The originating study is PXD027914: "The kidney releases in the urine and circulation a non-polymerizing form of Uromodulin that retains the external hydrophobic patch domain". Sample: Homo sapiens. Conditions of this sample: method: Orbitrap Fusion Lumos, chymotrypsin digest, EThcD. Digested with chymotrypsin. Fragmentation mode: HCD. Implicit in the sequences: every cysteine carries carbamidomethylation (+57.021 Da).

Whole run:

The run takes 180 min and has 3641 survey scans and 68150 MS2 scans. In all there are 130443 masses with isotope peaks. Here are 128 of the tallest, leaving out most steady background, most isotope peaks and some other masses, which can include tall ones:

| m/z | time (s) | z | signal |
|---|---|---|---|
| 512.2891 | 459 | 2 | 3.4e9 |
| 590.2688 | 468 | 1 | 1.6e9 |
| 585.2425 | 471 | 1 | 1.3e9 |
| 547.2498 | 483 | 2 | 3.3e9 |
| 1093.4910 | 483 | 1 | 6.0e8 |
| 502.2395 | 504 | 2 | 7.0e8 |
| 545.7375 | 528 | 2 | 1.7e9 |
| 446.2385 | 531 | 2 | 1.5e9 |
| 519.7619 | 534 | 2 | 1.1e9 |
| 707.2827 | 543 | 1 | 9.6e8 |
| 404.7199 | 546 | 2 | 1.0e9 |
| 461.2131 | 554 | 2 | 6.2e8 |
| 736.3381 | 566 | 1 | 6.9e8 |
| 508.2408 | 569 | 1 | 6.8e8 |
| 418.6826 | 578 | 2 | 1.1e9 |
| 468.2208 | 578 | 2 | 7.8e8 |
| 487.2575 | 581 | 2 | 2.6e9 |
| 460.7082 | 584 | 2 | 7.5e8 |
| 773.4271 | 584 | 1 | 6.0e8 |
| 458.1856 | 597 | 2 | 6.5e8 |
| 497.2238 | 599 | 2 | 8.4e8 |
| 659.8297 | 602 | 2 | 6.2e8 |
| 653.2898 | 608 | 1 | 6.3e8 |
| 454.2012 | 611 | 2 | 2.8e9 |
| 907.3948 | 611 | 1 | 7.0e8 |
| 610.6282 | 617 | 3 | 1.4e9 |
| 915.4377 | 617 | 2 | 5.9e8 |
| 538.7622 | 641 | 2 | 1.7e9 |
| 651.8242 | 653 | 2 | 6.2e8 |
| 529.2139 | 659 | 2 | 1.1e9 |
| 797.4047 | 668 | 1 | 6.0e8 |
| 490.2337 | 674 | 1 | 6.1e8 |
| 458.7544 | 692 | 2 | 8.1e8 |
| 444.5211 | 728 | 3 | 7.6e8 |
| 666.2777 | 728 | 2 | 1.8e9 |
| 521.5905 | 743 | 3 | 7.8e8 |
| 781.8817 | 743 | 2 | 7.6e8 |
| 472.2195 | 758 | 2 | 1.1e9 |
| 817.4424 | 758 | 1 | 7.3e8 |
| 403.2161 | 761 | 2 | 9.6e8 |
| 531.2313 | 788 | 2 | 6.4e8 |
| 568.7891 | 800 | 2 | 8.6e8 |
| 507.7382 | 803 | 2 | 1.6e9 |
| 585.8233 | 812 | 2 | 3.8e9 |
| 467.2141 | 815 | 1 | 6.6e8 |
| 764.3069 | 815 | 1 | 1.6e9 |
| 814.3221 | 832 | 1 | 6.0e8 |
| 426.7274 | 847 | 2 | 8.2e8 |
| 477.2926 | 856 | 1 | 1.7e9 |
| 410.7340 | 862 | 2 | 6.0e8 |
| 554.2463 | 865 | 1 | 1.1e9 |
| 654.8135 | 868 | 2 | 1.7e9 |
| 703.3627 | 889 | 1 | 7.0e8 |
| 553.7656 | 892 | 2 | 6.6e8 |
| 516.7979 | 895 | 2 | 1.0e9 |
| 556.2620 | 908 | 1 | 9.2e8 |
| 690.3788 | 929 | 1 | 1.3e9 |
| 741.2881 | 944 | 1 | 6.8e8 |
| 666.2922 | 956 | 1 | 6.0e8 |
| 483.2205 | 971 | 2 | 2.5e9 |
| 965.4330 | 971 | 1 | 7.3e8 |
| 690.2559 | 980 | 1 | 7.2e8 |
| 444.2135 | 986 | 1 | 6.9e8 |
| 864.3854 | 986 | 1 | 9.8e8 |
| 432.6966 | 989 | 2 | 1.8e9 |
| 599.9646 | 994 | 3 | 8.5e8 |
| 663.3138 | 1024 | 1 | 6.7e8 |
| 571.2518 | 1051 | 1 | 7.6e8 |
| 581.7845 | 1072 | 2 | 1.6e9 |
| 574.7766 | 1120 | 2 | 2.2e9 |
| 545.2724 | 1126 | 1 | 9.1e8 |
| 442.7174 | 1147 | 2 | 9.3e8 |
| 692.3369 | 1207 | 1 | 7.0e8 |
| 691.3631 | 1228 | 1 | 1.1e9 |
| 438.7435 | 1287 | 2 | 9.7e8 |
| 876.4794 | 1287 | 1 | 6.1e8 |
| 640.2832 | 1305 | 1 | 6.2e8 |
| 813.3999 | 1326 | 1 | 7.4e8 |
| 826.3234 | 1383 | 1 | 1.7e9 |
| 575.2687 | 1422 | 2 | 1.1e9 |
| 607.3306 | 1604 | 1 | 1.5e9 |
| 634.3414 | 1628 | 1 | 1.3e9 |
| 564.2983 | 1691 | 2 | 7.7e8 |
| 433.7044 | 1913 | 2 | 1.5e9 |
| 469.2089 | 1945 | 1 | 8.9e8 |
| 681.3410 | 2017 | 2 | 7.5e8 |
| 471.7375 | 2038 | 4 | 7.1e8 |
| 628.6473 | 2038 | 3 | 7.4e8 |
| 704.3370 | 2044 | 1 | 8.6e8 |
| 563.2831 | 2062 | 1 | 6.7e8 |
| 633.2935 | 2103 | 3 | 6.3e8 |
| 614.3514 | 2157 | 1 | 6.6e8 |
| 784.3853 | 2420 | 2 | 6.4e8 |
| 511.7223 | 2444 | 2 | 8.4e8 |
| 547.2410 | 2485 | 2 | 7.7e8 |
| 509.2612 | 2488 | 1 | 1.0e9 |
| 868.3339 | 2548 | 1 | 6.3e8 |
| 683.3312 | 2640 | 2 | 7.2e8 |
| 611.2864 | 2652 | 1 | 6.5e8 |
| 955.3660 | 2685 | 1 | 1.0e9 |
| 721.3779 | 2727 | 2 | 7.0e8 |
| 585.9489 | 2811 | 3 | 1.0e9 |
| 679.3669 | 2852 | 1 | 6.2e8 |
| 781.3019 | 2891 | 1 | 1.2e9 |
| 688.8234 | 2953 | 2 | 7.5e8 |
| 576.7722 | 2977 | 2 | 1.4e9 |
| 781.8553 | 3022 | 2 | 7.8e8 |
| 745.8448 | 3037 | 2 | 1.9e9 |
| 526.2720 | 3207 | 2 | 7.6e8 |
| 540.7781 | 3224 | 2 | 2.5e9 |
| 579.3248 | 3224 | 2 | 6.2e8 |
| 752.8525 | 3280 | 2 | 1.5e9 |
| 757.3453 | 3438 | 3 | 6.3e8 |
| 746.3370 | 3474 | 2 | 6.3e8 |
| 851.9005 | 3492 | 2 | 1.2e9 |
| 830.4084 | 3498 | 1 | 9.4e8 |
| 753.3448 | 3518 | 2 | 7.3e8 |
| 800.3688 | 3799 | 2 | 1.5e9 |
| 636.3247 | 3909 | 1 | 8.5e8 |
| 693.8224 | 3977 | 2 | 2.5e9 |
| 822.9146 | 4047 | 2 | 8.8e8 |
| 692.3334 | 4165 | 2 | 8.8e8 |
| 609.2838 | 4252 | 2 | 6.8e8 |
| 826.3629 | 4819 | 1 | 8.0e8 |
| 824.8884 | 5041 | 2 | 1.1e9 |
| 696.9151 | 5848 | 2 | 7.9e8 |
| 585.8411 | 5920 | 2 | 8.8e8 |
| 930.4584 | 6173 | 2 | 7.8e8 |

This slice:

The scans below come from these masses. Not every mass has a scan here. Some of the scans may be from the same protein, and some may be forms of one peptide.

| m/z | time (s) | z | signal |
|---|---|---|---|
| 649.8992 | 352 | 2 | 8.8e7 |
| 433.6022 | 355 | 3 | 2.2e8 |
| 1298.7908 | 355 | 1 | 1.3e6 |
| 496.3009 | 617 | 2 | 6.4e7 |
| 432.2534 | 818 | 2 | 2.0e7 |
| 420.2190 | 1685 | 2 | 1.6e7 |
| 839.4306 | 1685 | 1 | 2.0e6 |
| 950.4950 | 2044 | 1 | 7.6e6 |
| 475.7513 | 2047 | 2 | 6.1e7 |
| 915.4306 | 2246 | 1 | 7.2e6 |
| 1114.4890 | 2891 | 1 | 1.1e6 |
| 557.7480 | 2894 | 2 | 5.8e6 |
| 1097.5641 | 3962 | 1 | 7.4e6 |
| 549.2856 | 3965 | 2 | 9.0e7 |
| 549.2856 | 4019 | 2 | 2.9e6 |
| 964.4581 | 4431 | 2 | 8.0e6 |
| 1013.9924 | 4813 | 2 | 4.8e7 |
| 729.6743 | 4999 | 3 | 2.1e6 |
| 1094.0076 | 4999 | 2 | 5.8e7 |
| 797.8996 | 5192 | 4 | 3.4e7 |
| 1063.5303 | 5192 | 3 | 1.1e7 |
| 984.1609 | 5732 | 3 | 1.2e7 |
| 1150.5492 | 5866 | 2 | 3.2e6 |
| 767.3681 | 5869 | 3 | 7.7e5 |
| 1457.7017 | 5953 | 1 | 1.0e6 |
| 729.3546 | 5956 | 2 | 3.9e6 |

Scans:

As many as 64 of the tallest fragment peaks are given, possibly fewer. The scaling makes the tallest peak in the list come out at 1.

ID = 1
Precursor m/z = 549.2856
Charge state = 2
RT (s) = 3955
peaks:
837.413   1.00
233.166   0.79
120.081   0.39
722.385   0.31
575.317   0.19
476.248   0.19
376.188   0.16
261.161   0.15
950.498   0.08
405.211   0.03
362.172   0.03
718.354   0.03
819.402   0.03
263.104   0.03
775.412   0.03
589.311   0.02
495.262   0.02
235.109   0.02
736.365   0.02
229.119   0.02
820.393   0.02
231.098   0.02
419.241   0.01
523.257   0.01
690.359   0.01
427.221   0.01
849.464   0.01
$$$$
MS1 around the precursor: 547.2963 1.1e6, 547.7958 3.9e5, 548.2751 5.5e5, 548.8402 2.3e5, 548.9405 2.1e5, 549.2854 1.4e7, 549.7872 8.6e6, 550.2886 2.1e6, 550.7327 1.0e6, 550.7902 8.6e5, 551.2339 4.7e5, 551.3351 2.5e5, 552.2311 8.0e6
Interpreted peaks:
837.413 y7
233.166 a2
120.081 immonium F
722.385 y6
575.317 y5
476.248 y4
376.188 b3
261.161 b2
950.498 y8
405.211 y3
362.172 internal DFV
819.402 y7-H2O
263.104 internal DF
495.262 a4
235.109 internal DF-CO
229.119 internal ID
820.393 y7-NH3
231.098 y2-H2O
523.257 b4
849.464 b7
Peptide matches: {"FIDFVARET": "99%"}
Protein: Kininogen-1 (KNG1, P01042)

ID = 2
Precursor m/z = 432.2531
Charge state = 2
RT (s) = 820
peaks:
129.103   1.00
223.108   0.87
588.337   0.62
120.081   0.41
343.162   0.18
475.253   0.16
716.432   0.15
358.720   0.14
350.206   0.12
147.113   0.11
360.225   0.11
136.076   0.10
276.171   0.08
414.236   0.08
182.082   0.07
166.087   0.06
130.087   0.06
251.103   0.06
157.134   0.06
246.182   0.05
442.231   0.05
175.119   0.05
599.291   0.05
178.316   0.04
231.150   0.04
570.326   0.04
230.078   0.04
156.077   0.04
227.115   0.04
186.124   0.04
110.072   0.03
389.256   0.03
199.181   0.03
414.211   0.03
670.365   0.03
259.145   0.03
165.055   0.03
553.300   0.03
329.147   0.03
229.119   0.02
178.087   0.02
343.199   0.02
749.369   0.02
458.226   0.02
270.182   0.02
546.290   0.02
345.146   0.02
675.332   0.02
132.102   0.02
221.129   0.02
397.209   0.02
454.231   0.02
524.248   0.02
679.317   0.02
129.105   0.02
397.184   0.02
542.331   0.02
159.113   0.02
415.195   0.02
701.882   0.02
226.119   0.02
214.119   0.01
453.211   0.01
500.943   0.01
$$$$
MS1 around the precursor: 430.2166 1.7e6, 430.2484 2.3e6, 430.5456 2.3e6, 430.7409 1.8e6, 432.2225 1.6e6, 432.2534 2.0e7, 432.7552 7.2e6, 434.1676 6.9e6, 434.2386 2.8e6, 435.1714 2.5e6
Interpreted peaks:
129.103 y1-H2O
588.337 y5
120.081 immonium F
343.162 internal IDN
475.253 y4
716.432 y6
358.720 y6²⁺
350.206 y6-NH3²⁺
147.113 y1
360.225 y3
276.171 b2
130.087 y1-NH3
246.182 y2
442.231 internal IDNV
570.326 y5-H2O
389.256 b3
259.145 b2-NH3
329.147 internal DNV
343.199 y3-NH3
458.226 y4-NH3
Peptide matches: {"FKIDNVK": "99%"}
Protein: Kininogen-1 (KNG1, P01042)

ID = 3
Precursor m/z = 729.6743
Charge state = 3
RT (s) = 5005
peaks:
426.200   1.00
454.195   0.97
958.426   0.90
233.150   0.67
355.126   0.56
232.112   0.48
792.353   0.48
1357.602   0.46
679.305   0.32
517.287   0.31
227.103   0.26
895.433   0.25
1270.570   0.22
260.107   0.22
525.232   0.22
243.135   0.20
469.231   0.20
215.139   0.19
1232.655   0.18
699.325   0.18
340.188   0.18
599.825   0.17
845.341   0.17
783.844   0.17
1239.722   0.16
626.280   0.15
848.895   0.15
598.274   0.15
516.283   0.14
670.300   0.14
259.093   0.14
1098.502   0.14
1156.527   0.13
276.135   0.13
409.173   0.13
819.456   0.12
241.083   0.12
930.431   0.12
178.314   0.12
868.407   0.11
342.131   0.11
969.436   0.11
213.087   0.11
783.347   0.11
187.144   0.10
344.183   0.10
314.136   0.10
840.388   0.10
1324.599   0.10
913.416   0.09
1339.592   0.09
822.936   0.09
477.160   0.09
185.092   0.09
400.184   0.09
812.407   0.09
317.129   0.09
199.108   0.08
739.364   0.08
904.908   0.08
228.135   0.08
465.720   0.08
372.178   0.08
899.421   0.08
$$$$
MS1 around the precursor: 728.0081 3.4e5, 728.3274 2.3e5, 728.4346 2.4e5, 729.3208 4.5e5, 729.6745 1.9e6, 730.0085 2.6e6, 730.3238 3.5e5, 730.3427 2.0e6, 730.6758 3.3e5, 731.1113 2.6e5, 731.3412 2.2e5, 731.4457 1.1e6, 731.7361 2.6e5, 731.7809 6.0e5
Interpreted peaks:
958.426 b8
233.150 y2
232.112 a2
792.353 b14²⁺
1357.602 b12
679.305 b12²⁺
227.103 internal PE
1270.570 b11
260.107 b2
243.135 internal EL
469.231 internal PELE
215.139 y2-H2O
699.325 internal PELEET
340.188 internal PEL
845.341 b7
783.844 b14-NH3²⁺
626.280 internal PTNSPE
848.895 b15²⁺
598.274 internal PELEE
670.300 b12-H2O²⁺
259.093 internal EE
1156.527 b10
241.083 internal EE-H2O
930.431 a8
783.347 b14-H2O²⁺
344.183 y3-H2O
314.136 internal SPE
840.388 b15-NH3²⁺
913.416 b16²⁺
1339.592 b12-H2O
477.160 b4
185.092 internal SP
400.184 internal PTNS
812.407 y7-H2O
317.129 b3
199.108 internal PT
904.908 b16-NH3²⁺
372.178 internal ELE
Peptide matches: {"CVGCPRDIPTNSPELEETL": "99%"}
Protein: Kininogen-1 (KNG1, P01042)

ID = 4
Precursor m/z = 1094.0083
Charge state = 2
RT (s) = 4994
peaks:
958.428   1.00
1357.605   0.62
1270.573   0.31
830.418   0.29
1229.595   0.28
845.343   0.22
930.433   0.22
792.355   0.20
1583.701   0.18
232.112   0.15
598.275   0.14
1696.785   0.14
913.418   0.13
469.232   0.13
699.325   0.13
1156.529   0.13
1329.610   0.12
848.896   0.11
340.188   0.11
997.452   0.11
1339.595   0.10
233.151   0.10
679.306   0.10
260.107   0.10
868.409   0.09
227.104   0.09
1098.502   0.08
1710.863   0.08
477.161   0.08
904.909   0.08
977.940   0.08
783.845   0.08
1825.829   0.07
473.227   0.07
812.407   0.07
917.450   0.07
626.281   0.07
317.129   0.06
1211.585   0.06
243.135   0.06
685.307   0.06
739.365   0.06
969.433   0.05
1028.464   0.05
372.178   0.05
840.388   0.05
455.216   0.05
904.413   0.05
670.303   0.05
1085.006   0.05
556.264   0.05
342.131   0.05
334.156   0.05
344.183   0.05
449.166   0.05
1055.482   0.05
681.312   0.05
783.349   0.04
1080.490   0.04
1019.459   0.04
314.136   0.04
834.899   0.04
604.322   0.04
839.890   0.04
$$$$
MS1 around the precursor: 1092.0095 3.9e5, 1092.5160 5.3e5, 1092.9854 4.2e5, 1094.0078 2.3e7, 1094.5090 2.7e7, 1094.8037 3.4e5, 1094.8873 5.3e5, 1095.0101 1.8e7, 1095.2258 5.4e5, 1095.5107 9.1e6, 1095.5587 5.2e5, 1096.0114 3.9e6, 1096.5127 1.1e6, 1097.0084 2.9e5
Same neutral mass as scan 3, at another charge and at about the same time. Shared peaks include scan 3's b10, b11, b12, b12²⁺, b14²⁺, b15²⁺, b16²⁺ and y2.
Interpreted peaks:
958.428 b8
1357.605 b12
1270.573 b11
830.418 y7
1229.595 y11
845.343 b7
930.433 a8
792.355 b14²⁺
1583.701 b14
232.112 a2
598.275 internal PELEE
1696.785 b15
913.418 b16²⁺
469.232 internal PELE
699.325 internal PELEET
1156.529 b10
1329.610 a12
848.896 b15²⁺
340.188 internal PEL
1339.595 b12-H2O
233.151 y2
679.306 b12²⁺
260.107 b2
227.104 internal PE
1710.863 y15
477.161 b4
904.909 b16-NH3²⁺
977.940 b17²⁺
783.845 b14-NH3²⁺
1825.829 b16
473.227 y4-H2O
812.407 y7-H2O
917.450 y8
626.281 internal PTNSPE
317.129 b3
1211.585 y11-H2O
243.135 internal EL
969.433 b17-NH3²⁺
1028.464 b18²⁺
372.178 internal ELE
840.388 b15-NH3²⁺
904.413 b16-H2O²⁺
670.303 b12-H2O²⁺
1085.006 p-H2O²⁺
344.183 y3-H2O
449.166 a4
1055.482 b9
783.349 b14-H2O²⁺
1019.459 b18-H2O²⁺
314.136 internal SPE
604.322 y5
839.890 b15-H2O²⁺
Peptide matches: {"CVGCPRDIPTNSPELEETL": "99%"}
Protein: Kininogen-1 (KNG1, P01042)

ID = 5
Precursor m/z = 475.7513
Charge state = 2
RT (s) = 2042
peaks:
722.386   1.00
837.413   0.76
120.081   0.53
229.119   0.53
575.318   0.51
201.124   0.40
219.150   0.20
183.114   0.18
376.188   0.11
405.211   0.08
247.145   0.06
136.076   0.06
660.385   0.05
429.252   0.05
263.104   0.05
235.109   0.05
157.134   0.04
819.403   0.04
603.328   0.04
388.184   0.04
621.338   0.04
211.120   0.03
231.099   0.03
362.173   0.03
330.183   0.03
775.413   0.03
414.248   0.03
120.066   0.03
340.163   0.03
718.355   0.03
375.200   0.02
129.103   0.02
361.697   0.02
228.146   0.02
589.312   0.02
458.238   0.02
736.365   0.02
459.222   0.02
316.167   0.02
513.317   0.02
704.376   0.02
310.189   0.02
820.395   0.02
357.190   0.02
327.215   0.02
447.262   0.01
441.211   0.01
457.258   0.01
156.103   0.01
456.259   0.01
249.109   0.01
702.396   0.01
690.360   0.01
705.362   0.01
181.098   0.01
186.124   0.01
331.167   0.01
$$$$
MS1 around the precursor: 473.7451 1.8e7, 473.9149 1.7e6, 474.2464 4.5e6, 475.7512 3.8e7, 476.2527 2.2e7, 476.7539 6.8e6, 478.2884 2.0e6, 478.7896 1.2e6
Relative to scan 1, the neutral mass is about 147.07 Da lighter. The peaks in common include that scan's y3, y5, y6 and y7. Moved by the same mass: that scan's b3 to 229.119 (b2 here), b4 to 376.188 (b3 here), b7 to 702.396 (b6 here).
Interpreted peaks:
722.386 y6
837.413 y7
120.081 immonium F
229.119 b2
575.318 y5
201.124 a2
219.150 internal FV-CO
376.188 b3
405.211 y3
247.145 internal FV
263.104 internal DF
235.109 internal DF-CO
819.403 y7-H2O
388.184 y3-NH3
231.099 y2-H2O
362.173 internal DFV
120.066 y1
361.697 y6²⁺
228.146 internal AR
458.238 y4-H2O
459.222 y4-NH3
704.376 y6-H2O
820.395 y7-NH3
357.190 internal ARE
327.215 internal VAR
456.259 internal VARE
249.109 y2
702.396 b6
705.362 y6-NH3
Peptide matches: {"IDFVARET": "99%"}
Protein: Kininogen-1 (KNG1, P01042)

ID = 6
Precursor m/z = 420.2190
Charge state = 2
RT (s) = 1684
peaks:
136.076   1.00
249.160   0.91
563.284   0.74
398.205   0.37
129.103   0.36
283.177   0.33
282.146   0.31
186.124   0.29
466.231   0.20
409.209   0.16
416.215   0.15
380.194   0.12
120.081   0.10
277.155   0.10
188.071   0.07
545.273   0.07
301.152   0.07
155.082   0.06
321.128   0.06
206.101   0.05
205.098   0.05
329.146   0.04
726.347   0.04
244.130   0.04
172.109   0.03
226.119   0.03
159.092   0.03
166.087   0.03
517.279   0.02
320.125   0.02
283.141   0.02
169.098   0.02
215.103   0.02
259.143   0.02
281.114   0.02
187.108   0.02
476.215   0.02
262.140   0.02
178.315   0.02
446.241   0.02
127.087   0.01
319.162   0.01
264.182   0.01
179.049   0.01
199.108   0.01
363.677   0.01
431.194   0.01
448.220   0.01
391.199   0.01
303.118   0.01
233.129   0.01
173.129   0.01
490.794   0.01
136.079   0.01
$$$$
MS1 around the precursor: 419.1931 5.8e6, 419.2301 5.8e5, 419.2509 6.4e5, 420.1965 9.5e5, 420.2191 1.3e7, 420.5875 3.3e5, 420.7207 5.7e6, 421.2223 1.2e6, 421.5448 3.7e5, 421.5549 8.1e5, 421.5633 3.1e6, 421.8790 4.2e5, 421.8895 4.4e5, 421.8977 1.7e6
Interpreted peaks:
136.076 immonium Y
249.160 a2
563.284 y5
398.205 internal PGKD
283.177 internal PGK
282.146 y5²⁺
186.124 internal GK
466.231 y4
409.209 y3
120.081 immonium F
277.155 b2
545.273 y5-H2O
301.152 internal GKD
155.082 internal PG
726.347 y6
244.130 internal KD
166.087 y1
259.143 b2-H2O
281.114 y2
446.241 internal YPGK
127.087 internal PG-CO
363.677 y6²⁺
448.220 y4-H2O
391.199 y3-H2O
Peptide matches: {"IYPGKDF": "99%"}
Protein: Kininogen-1 (KNG1, P01042)

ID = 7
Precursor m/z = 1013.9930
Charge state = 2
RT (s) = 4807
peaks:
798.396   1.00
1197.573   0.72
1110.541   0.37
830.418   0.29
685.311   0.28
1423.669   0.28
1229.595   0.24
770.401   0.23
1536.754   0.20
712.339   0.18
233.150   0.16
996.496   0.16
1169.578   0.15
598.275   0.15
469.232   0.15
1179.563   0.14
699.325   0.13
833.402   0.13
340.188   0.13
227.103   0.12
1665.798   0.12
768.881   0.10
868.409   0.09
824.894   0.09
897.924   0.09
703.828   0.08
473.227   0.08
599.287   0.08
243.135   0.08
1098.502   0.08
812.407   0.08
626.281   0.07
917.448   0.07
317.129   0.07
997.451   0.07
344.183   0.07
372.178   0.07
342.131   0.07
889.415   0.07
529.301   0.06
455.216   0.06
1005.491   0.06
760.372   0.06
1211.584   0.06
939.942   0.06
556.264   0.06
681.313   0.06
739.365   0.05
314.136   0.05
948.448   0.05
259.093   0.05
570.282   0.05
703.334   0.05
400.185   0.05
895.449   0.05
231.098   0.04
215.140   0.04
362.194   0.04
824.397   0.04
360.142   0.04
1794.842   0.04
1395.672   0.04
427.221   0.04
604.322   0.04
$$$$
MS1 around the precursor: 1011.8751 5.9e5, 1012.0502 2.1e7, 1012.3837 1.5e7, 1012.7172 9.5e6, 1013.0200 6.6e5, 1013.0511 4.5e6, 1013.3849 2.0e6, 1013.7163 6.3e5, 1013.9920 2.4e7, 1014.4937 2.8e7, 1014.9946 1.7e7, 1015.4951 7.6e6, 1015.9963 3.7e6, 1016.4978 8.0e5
Compared with scan 3, this peptide measures about 160.03 Da lighter. Shared peaks include that scan's y2. Shifted by that mass: that scan's b4 to 317.129 (b3 here), b7 to 685.311 (b6 here), b8 to 798.396 (b7 here), b10 to 996.496 (b9 here), b11 to 1110.541 (b10 here).
Interpreted peaks:
798.396 b7
1197.573 b11
1110.541 b10
830.418 y7
685.311 b6
1423.669 b13
1229.595 y11
770.401 a7
1536.754 b14
712.339 b13²⁺
233.150 y2
996.496 b9
1169.578 a11
598.275 internal PELEE
469.232 internal PELE
1179.563 b11-H2O
699.325 internal PELEET
833.402 b15²⁺
340.188 internal PEL
227.103 internal PE
1665.798 b15
768.881 b14²⁺
824.894 b15-NH3²⁺
897.924 b16²⁺
703.828 b13-NH3²⁺
473.227 y4-H2O
599.287 b11²⁺
243.135 internal EL
812.407 y7-H2O
626.281 internal PTNSPE
917.448 y8
317.129 b3
344.183 y3-H2O
372.178 internal ELE
342.131 internal EET-H2O
889.415 b16-NH3²⁺
1005.491 p-NH3²⁺
760.372 b14-NH3²⁺
1211.584 y11-H2O
939.942 b17-NH3²⁺
314.136 internal SPE
948.448 b17²⁺
259.093 internal EE
570.282 b5
703.334 b13-H2O²⁺
400.185 internal PTNS
895.449 b8
231.098 internal ET
215.140 y2-H2O
362.194 y3
824.397 b15-H2O²⁺
360.142 internal EET
1794.842 b16
1395.672 a13
427.221 internal DIPT
604.322 y5
Peptide matches: {"VGCPRDIPTNSPELEETL": "99%"}
Protein: Kininogen-1 (KNG1, P01042)

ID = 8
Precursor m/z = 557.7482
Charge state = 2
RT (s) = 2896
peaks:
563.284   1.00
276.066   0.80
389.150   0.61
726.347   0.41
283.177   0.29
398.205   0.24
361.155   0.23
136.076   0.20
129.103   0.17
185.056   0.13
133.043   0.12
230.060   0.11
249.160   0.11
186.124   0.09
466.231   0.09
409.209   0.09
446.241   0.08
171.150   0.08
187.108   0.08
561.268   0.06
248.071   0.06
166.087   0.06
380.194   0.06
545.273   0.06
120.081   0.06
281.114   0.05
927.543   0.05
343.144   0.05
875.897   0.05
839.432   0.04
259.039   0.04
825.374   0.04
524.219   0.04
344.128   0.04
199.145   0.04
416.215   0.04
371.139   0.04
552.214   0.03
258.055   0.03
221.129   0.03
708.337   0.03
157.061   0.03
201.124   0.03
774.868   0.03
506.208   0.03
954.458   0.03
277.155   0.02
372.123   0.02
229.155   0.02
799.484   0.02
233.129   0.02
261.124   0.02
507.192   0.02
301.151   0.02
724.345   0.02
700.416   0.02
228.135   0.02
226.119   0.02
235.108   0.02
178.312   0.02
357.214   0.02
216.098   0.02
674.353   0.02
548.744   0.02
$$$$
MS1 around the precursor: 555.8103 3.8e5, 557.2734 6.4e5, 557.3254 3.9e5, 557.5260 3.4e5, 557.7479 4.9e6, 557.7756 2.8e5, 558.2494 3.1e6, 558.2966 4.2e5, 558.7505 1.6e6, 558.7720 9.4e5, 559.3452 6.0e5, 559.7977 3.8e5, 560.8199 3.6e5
Against scan 6, this peptide measures about 275.06 Da heavier. Recurring here: scan 6's y1, y2, y3, y4, y5 and y6. Shifted by that mass: scan 6's b2 to 552.214 (b4 here).
Interpreted peaks:
563.284 y5
276.066 b2
389.150 b3
726.347 y6
283.177 internal PGK
398.205 internal PGKD
361.155 a3
136.076 immonium Y
133.043 a1
249.160 internal IY-CO
186.124 internal GK
466.231 y4
409.209 y3
446.241 internal YPGK
248.071 a2
166.087 y1
545.273 y5-H2O
120.081 immonium F
281.114 y2
839.432 y7
524.219 a4
371.139 b3-H2O
552.214 b4
258.055 b2-H2O
708.337 y6-H2O
954.458 y8
277.155 internal IY
233.129 internal YP-CO
261.124 internal YP
301.151 internal GKD
548.744 p-H2O²⁺
Peptide matches: {"CDIYPGKDF": "99%"}
Protein: Kininogen-1 (KNG1, P01042)

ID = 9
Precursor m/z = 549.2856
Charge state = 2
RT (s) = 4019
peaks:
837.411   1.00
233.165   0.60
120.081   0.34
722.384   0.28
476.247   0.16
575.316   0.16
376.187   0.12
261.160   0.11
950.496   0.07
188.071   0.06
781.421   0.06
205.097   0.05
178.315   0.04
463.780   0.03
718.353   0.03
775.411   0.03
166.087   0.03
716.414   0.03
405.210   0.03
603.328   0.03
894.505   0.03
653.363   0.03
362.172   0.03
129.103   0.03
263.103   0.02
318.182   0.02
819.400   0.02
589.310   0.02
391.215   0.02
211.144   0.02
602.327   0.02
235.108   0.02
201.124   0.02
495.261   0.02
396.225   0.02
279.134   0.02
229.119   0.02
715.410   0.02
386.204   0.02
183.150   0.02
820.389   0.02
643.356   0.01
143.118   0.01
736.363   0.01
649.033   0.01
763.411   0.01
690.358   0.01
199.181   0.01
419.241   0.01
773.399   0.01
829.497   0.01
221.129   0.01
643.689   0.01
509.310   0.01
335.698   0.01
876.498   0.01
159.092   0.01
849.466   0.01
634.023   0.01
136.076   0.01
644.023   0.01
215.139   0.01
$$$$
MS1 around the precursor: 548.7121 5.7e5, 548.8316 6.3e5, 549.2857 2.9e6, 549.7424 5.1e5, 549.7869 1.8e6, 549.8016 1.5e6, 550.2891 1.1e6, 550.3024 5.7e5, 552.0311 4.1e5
The same precursor as scan 1. The peaks in common include that scan's b3, b7, y3, y4, y5, y6, y7 and y8.
Interpreted peaks:
837.411 y7
233.165 a2
120.081 immonium F
722.384 y6
476.247 y4
575.316 y5
376.187 b3
261.160 b2
950.496 y8
405.210 y3
362.172 internal DFV
263.103 internal DF
318.182 internal FVA
819.400 y7-H2O
235.108 internal DF-CO
201.124 internal ID-CO
229.119 internal ID
820.389 y7-NH3
849.466 b7
Peptide matches: {"FIDFVARET": "99%"}
Protein: Kininogen-1 (KNG1, P01042)

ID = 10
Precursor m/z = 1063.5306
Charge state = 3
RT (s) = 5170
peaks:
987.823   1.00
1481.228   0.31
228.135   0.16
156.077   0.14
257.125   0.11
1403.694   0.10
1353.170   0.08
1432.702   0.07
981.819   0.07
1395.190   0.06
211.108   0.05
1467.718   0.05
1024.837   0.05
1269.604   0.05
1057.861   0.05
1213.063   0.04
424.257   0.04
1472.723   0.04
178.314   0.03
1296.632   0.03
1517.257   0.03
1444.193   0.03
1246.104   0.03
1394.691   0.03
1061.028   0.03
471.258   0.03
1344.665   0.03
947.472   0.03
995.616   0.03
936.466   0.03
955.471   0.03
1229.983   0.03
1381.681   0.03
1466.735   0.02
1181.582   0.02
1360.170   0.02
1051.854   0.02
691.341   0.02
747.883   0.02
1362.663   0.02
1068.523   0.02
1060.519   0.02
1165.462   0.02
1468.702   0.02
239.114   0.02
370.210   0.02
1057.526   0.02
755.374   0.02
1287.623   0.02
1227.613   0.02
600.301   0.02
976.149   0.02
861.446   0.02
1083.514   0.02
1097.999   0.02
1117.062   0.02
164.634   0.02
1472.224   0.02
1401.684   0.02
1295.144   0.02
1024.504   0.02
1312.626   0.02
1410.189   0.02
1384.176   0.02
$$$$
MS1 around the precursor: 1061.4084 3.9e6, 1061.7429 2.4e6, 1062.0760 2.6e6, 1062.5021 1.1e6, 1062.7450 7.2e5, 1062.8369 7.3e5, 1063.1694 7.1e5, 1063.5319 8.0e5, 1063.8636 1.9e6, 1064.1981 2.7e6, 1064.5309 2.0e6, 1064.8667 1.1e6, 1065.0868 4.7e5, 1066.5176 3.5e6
Interpreted peaks:
987.823 y26³⁺
1481.228 y26²⁺
228.135 b2
156.077 y1
257.125 y2
1432.702 y25²⁺
211.108 b2-NH3
1269.604 y11
1057.861 p-NH3³⁺
1213.063 y21²⁺
424.257 internal PPTK
1472.723 y26-NH3²⁺
1517.257 b27²⁺
1061.028 b19²⁺
471.258 y4
955.471 y25³⁺
1466.735 b26²⁺
1068.523 y9
239.114 y2-H2O
370.210 y3
1057.526 p-H2O³⁺
600.301 y5
861.446 b15²⁺
1083.514 y19²⁺
1472.224 y26-H2O²⁺
1401.684 b25-NH3²⁺
1295.144 b23²⁺
1410.189 b25²⁺
1384.176 y24²⁺
Peptide matches: {"VQPPTKICVGCPRDIPTNSPELEETLTH": "90%"}
Protein: Kininogen-1 (KNG1, P01042)

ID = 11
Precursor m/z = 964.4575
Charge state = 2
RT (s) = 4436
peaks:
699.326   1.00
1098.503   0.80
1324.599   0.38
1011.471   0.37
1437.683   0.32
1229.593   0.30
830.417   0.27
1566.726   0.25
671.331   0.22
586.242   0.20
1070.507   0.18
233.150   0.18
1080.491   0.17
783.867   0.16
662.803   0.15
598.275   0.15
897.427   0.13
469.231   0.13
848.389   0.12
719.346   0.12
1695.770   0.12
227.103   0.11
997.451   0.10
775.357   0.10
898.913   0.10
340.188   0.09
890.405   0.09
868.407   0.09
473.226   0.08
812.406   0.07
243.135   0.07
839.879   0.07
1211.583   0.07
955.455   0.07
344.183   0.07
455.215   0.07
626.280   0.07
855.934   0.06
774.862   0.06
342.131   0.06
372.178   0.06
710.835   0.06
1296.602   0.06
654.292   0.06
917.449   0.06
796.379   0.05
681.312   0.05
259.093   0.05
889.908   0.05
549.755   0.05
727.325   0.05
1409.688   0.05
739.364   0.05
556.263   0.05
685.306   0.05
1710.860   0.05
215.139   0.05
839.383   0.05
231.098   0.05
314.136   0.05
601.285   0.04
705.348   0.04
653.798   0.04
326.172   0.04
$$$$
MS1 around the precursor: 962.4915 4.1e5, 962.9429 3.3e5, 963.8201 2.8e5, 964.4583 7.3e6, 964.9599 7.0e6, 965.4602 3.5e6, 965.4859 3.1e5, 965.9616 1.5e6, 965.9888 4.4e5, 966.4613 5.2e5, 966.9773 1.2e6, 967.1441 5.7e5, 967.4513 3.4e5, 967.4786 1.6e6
Relative to scan 7, the neutral mass is about 99.07 Da lighter. Shared peaks include scan 7's y2, y7, y8 and y11. Moved by the same mass: scan 7's b6 to 586.242 (b5 here), b7 to 699.326 (b6 here), b8 to 796.379 (b7 here), b9 to 897.427 (b8 here), b10 to 1011.471 (b9 here).
Interpreted peaks:
699.326 b6
1098.503 b10
1324.599 b12
1011.471 b9
1437.683 b13
1229.593 y11
830.417 y7
1566.726 b14
671.331 a6
586.242 b5
1070.507 a10
233.150 y2
1080.491 b10-H2O
783.867 b14²⁺
662.803 b12²⁺
598.275 internal PELEE
897.427 b8
469.231 internal PELE
848.389 b15²⁺
719.346 b13²⁺
1695.770 b15
227.103 internal PE
775.357 b14-NH3²⁺
898.913 b16²⁺
340.188 internal PEL
890.405 b16-NH3²⁺
473.226 y4-H2O
812.406 y7-H2O
243.135 internal EL
839.879 b15-NH3²⁺
1211.583 y11-H2O
955.455 p-H2O²⁺
344.183 y3-H2O
626.280 internal PTNSPE
855.934 y15²⁺
774.862 b14-H2O²⁺
372.178 internal ELE
710.835 b13-NH3²⁺
1296.602 a12
654.292 b12-NH3²⁺
917.449 y8
796.379 b7
681.312 b6-H2O
259.093 internal EE
889.908 b16-H2O²⁺
549.755 b10²⁺
1409.688 a13
1710.860 y15
215.139 y2-H2O
839.383 b15-H2O²⁺
231.098 internal ET
314.136 internal SPE
653.798 b12-H2O²⁺
326.172 internal DIP
Peptide matches: {"GCPRDIPTNSPELEETL": "99%"}
Protein: Kininogen-1 (KNG1, P01042)

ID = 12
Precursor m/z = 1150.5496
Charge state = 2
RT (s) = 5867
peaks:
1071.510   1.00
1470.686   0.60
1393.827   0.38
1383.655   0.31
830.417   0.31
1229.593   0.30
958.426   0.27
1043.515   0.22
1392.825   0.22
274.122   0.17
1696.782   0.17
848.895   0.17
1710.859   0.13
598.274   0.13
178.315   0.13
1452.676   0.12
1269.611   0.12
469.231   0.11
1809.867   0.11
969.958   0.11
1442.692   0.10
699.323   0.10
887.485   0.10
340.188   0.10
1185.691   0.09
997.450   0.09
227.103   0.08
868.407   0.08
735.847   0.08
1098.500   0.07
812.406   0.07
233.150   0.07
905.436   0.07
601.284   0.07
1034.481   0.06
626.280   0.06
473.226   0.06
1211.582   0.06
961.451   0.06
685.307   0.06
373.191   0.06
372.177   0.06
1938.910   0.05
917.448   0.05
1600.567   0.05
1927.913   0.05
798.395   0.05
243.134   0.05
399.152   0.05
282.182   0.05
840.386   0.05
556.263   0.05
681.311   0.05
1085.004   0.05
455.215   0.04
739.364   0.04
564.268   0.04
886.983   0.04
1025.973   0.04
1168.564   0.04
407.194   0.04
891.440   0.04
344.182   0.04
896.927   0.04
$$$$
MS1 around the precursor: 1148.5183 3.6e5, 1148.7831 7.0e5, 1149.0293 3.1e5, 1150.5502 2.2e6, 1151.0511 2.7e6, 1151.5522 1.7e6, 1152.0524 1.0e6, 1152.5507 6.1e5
Relative to scan 4, the neutral mass is about 113.08 Da heavier. The peaks in common include that scan's y2, y7, y8, y11 and y15. Shifted by that mass: that scan's b2 to 373.191 (b3 here), b7 to 958.426 (b8 here), b8 to 1071.510 (b9 here), b9 to 1168.564 (b10 here), b10 to 1269.611 (b11 here).
Interpreted peaks:
1071.510 b9
1470.686 b13
1383.655 b12
830.417 y7
1229.593 y11
958.426 b8
1043.515 a9
274.122 b2
1696.782 b15
848.895 b15²⁺
1710.859 y15
598.274 internal PELEE
1452.676 b13-H2O
1269.611 b11
469.231 internal PELE
1809.867 b16
969.958 b17²⁺
1442.692 a13
699.323 internal PELEET
340.188 internal PEL
227.103 internal PE
735.847 b13²⁺
812.406 y7-H2O
233.150 y2
905.436 b16²⁺
1034.481 b18²⁺
626.280 internal PTNSPE
473.226 y4-H2O
1211.582 y11-H2O
961.451 b17-NH3²⁺
373.191 b3
372.177 internal ELE
1938.910 b17
917.448 y8
1927.913 y17
798.395 y14-H2O²⁺
243.134 internal EL
840.386 b15-NH3²⁺
1085.004 b19²⁺
1025.973 b18-NH3²⁺
1168.564 b10
344.182 y3-H2O
896.927 b16-NH3²⁺
Peptide matches: {"ICVGCPRDIPTNSPELEETL": "99%"}
Protein: Kininogen-1 (KNG1, P01042)

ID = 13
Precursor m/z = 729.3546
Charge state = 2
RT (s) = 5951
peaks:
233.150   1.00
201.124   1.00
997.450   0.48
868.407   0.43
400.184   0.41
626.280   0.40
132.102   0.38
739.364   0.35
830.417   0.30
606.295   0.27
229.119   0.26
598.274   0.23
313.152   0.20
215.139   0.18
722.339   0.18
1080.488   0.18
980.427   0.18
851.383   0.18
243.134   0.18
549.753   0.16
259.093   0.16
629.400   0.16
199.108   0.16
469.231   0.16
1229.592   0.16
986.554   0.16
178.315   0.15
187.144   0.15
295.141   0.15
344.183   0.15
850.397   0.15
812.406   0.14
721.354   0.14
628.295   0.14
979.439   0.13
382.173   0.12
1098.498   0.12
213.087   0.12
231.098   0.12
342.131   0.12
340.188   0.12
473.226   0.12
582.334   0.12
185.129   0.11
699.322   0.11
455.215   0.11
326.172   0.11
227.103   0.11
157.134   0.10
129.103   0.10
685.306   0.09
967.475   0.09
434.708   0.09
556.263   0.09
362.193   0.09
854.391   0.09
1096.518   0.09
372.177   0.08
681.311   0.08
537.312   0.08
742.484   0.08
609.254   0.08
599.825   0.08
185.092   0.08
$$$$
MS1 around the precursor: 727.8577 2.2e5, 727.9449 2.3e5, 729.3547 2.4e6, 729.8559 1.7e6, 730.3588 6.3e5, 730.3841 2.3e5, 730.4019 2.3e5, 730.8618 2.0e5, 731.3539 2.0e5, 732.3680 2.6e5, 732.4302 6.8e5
Against scan 11, this peptide measures about 470.21 Da lighter. Recurring here: scan 11's y2, y7 and y11. Moved by the same mass: that scan's b6 to 229.119 (b2 here), b7 to 326.172 (b3 here), b10 to 628.295 (b6 here), b12 to 854.391 (b8 here), b13 to 967.475 (b9 here).
Interpreted peaks:
233.150 y2
201.124 a2
400.184 internal PTNS
626.280 internal PTNSPE
132.102 y1
830.417 y7
229.119 b2
598.274 internal PELEE
313.152 internal PTN
215.139 y2-H2O
469.231 internal PELE
1229.592 y11
295.141 internal PTN-H2O
344.183 y3-H2O
812.406 y7-H2O
628.295 b6
340.188 internal PEL
473.226 y4-H2O
699.322 internal PELEET
326.172 b3
967.475 b9
362.193 y3
854.391 b8
1096.518 b10
372.177 internal ELE
Peptide matches: {"DIPTNSPELEETL": "99%"}
Protein: Kininogen-1 (KNG1, P01042)

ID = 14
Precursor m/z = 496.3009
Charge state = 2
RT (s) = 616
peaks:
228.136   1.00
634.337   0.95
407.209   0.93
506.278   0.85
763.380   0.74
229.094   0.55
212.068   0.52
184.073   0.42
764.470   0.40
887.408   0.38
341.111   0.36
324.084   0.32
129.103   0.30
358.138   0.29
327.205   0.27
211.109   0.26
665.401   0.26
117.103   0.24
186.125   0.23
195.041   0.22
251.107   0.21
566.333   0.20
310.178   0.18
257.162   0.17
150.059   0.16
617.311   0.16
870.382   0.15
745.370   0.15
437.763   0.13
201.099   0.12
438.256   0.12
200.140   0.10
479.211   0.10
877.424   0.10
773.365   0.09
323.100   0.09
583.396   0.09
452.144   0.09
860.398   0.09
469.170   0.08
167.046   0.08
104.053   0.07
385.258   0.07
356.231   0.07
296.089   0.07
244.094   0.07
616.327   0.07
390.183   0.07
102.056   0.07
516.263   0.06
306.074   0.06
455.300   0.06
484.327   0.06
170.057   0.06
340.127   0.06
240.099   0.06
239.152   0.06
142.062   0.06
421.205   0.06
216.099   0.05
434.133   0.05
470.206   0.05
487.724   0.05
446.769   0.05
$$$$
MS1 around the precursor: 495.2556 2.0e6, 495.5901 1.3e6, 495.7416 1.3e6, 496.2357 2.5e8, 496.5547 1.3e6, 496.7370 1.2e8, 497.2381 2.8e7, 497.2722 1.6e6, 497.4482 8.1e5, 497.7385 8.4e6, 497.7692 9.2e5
Interpreted peaks:
228.136 b2
764.470 y7
327.205 b3
211.109 b2-NH3
665.401 y6
566.333 y5
310.178 y2
257.162 internal AGK
438.256 y8-NH3²⁺
200.140 a2
385.258 internal AGKK
356.231 internal VAGK
446.769 y8²⁺
Peptide matches: {"VQVVAGKKY": "99%"}
Protein: Kininogen-1 (KNG1, P01042)

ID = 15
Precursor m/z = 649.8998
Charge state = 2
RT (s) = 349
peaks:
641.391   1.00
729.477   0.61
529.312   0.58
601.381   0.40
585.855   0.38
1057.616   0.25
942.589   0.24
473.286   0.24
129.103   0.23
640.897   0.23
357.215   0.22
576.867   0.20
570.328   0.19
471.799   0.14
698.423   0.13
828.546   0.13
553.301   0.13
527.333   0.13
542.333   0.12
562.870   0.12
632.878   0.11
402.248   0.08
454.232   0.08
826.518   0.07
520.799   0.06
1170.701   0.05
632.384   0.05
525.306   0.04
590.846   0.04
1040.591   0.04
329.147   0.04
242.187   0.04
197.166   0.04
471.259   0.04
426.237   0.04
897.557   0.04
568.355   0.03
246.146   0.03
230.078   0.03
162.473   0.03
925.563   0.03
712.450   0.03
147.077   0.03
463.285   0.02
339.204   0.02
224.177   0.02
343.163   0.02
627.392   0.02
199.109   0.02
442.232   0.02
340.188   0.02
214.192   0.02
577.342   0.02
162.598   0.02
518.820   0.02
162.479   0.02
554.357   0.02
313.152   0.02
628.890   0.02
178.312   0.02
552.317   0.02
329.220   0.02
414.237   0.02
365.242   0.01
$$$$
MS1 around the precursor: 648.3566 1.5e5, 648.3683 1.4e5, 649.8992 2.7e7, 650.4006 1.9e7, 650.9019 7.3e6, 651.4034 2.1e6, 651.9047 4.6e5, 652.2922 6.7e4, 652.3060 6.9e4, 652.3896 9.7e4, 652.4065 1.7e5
Interpreted peaks:
641.391 p-NH3²⁺
729.477 y6
529.312 y9²⁺
601.381 y5
585.855 y10²⁺
1057.616 y9
942.589 y8
473.286 y4
640.897 p-H2O²⁺
357.215 b3
576.867 b10²⁺
570.328 b5
471.799 y8²⁺
698.423 b6
828.546 y7
553.301 b5-NH3
527.333 b9²⁺
542.333 a5
402.248 y3
454.232 b4-NH3
826.518 b7
520.799 y9-NH3²⁺
1170.701 y10
1040.591 y9-NH3
329.147 internal DNV
242.187 b2
471.259 b4
897.557 b8
568.355 b10-NH3²⁺
246.146 y2
230.078 internal DN
925.563 y8-NH3
712.450 y6-NH3
147.077 y1
463.285 y8-NH3²⁺
339.204 b3-H2O
224.177 b2-H2O
343.163 internal IDN
442.232 internal IDNV
340.188 b3-NH3
214.192 a2
577.342 y10-NH3²⁺
518.820 b9-NH3²⁺
552.317 b5-H2O
329.220 a3
365.242 y6²⁺
Peptide matches: {"KIDNVKKARVQ": "99%"}
Protein: Kininogen-1 (KNG1, P01042)

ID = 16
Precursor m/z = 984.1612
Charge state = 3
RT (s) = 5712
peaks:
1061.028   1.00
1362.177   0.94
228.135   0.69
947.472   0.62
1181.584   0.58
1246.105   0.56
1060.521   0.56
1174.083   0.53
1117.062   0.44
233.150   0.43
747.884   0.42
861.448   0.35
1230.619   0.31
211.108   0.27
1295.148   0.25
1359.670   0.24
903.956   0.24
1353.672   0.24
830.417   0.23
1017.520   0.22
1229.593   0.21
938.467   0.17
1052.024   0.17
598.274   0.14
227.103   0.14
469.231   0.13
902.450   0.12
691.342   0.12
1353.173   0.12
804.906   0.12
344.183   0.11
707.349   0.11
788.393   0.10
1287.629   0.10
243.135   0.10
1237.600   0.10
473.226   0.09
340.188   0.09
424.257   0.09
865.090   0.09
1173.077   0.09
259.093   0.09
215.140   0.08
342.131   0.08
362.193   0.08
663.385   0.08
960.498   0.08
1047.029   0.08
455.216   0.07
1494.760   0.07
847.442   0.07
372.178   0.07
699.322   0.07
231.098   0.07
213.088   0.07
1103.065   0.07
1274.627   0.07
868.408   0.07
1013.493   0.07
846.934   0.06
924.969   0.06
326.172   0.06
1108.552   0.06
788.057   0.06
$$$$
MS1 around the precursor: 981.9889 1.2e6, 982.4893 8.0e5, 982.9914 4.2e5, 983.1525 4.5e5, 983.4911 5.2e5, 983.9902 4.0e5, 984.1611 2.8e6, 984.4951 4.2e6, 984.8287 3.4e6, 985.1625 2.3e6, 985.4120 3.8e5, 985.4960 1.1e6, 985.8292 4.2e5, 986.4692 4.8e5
Against scan 10, this peptide measures about 238.11 Da lighter. Recurring here: that scan's b2, b15²⁺, b19²⁺ and b23²⁺. Shifted by that mass, divided by the ion's charge: scan 10's y4 to 233.150 (y2 here), y5 to 362.193 (y3 here), y9 to 830.417 (y7 here), y26²⁺ to 1362.177 (y24²⁺ here).
Interpreted peaks:
1061.028 b19²⁺
1362.177 y24²⁺
228.135 b2
1174.083 b21²⁺
233.150 y2
861.448 b15²⁺
1230.619 b22²⁺
211.108 b2-NH3
1295.148 b23²⁺
1359.670 b24²⁺
1353.672 y24-NH3²⁺
830.417 y7
1017.520 b18²⁺
1229.593 y11
1052.024 b19-H2O²⁺
598.274 internal PELEE
227.103 internal PE
469.231 internal PELE
1353.173 y24-H2O²⁺
804.906 b14²⁺
344.183 y3-H2O
243.135 internal EL
473.226 y4-H2O
340.188 internal PEL
424.257 internal PPTK
259.093 internal EE
215.140 y2-H2O
362.193 y3
960.498 b17²⁺
847.442 y15-H2O²⁺+i
372.178 internal ELE
699.322 internal PELEET
231.098 internal ET
213.088 internal ET-H2O
846.934 y15-H2O²⁺
326.172 internal DIP
Peptide matches: {"VQPPTKICVGCPRDIPTNSPELEETL": "90%"}
Protein: Kininogen-1 (KNG1, P01042)

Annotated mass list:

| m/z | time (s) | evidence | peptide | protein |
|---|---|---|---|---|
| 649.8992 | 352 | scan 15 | KIDNVKKARVQ | KNG1 |
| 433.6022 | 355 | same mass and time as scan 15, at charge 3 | KIDNVKKARVQ | KNG1 |
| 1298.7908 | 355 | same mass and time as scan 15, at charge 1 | KIDNVKKARVQ | KNG1 |
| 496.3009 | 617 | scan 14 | VQVVAGKKY | KNG1 |
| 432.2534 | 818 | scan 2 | FKIDNVK | KNG1 |
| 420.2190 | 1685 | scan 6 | IYPGKDF | KNG1 |
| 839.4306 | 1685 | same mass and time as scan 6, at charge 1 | IYPGKDF | KNG1 |
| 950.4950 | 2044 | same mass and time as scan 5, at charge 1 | IDFVARET | KNG1 |
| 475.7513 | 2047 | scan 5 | IDFVARET | KNG1 |
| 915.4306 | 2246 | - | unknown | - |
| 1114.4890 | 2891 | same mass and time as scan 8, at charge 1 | CDIYPGKDF | KNG1 |
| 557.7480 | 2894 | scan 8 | CDIYPGKDF | KNG1 |
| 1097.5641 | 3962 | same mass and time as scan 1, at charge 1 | FIDFVARET | KNG1 |
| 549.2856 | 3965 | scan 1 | FIDFVARET | KNG1 |
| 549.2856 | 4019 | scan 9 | FIDFVARET | KNG1 |
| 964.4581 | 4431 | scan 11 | GCPRDIPTNSPELEETL | KNG1 |
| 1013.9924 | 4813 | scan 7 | VGCPRDIPTNSPELEETL | KNG1 |
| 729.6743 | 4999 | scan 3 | CVGCPRDIPTNSPELEETL | KNG1 |
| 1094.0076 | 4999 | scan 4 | CVGCPRDIPTNSPELEETL | KNG1 |
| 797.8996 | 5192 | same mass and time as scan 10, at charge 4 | VQPPTKICVGCPRDIPTNSPELEETLTH | KNG1 |
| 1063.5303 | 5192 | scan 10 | VQPPTKICVGCPRDIPTNSPELEETLTH | KNG1 |
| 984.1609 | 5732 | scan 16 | VQPPTKICVGCPRDIPTNSPELEETL | KNG1 |
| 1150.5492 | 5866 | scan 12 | ICVGCPRDIPTNSPELEETL | KNG1 |
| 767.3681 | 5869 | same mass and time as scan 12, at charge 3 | ICVGCPRDIPTNSPELEETL | KNG1 |
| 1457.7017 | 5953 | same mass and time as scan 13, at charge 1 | DIPTNSPELEETL | KNG1 |
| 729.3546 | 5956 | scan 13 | DIPTNSPELEETL | KNG1 |

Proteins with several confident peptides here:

- Scans 1, 2, 3, 4, 5, 6, 7, 8, 9, 10, 11, 12, 13, 14, 15 and 16: 14 peptides of Kininogen-1 (KNG1, P01042). These scans cover residues 248-284 and 299-326 of its 644 residues.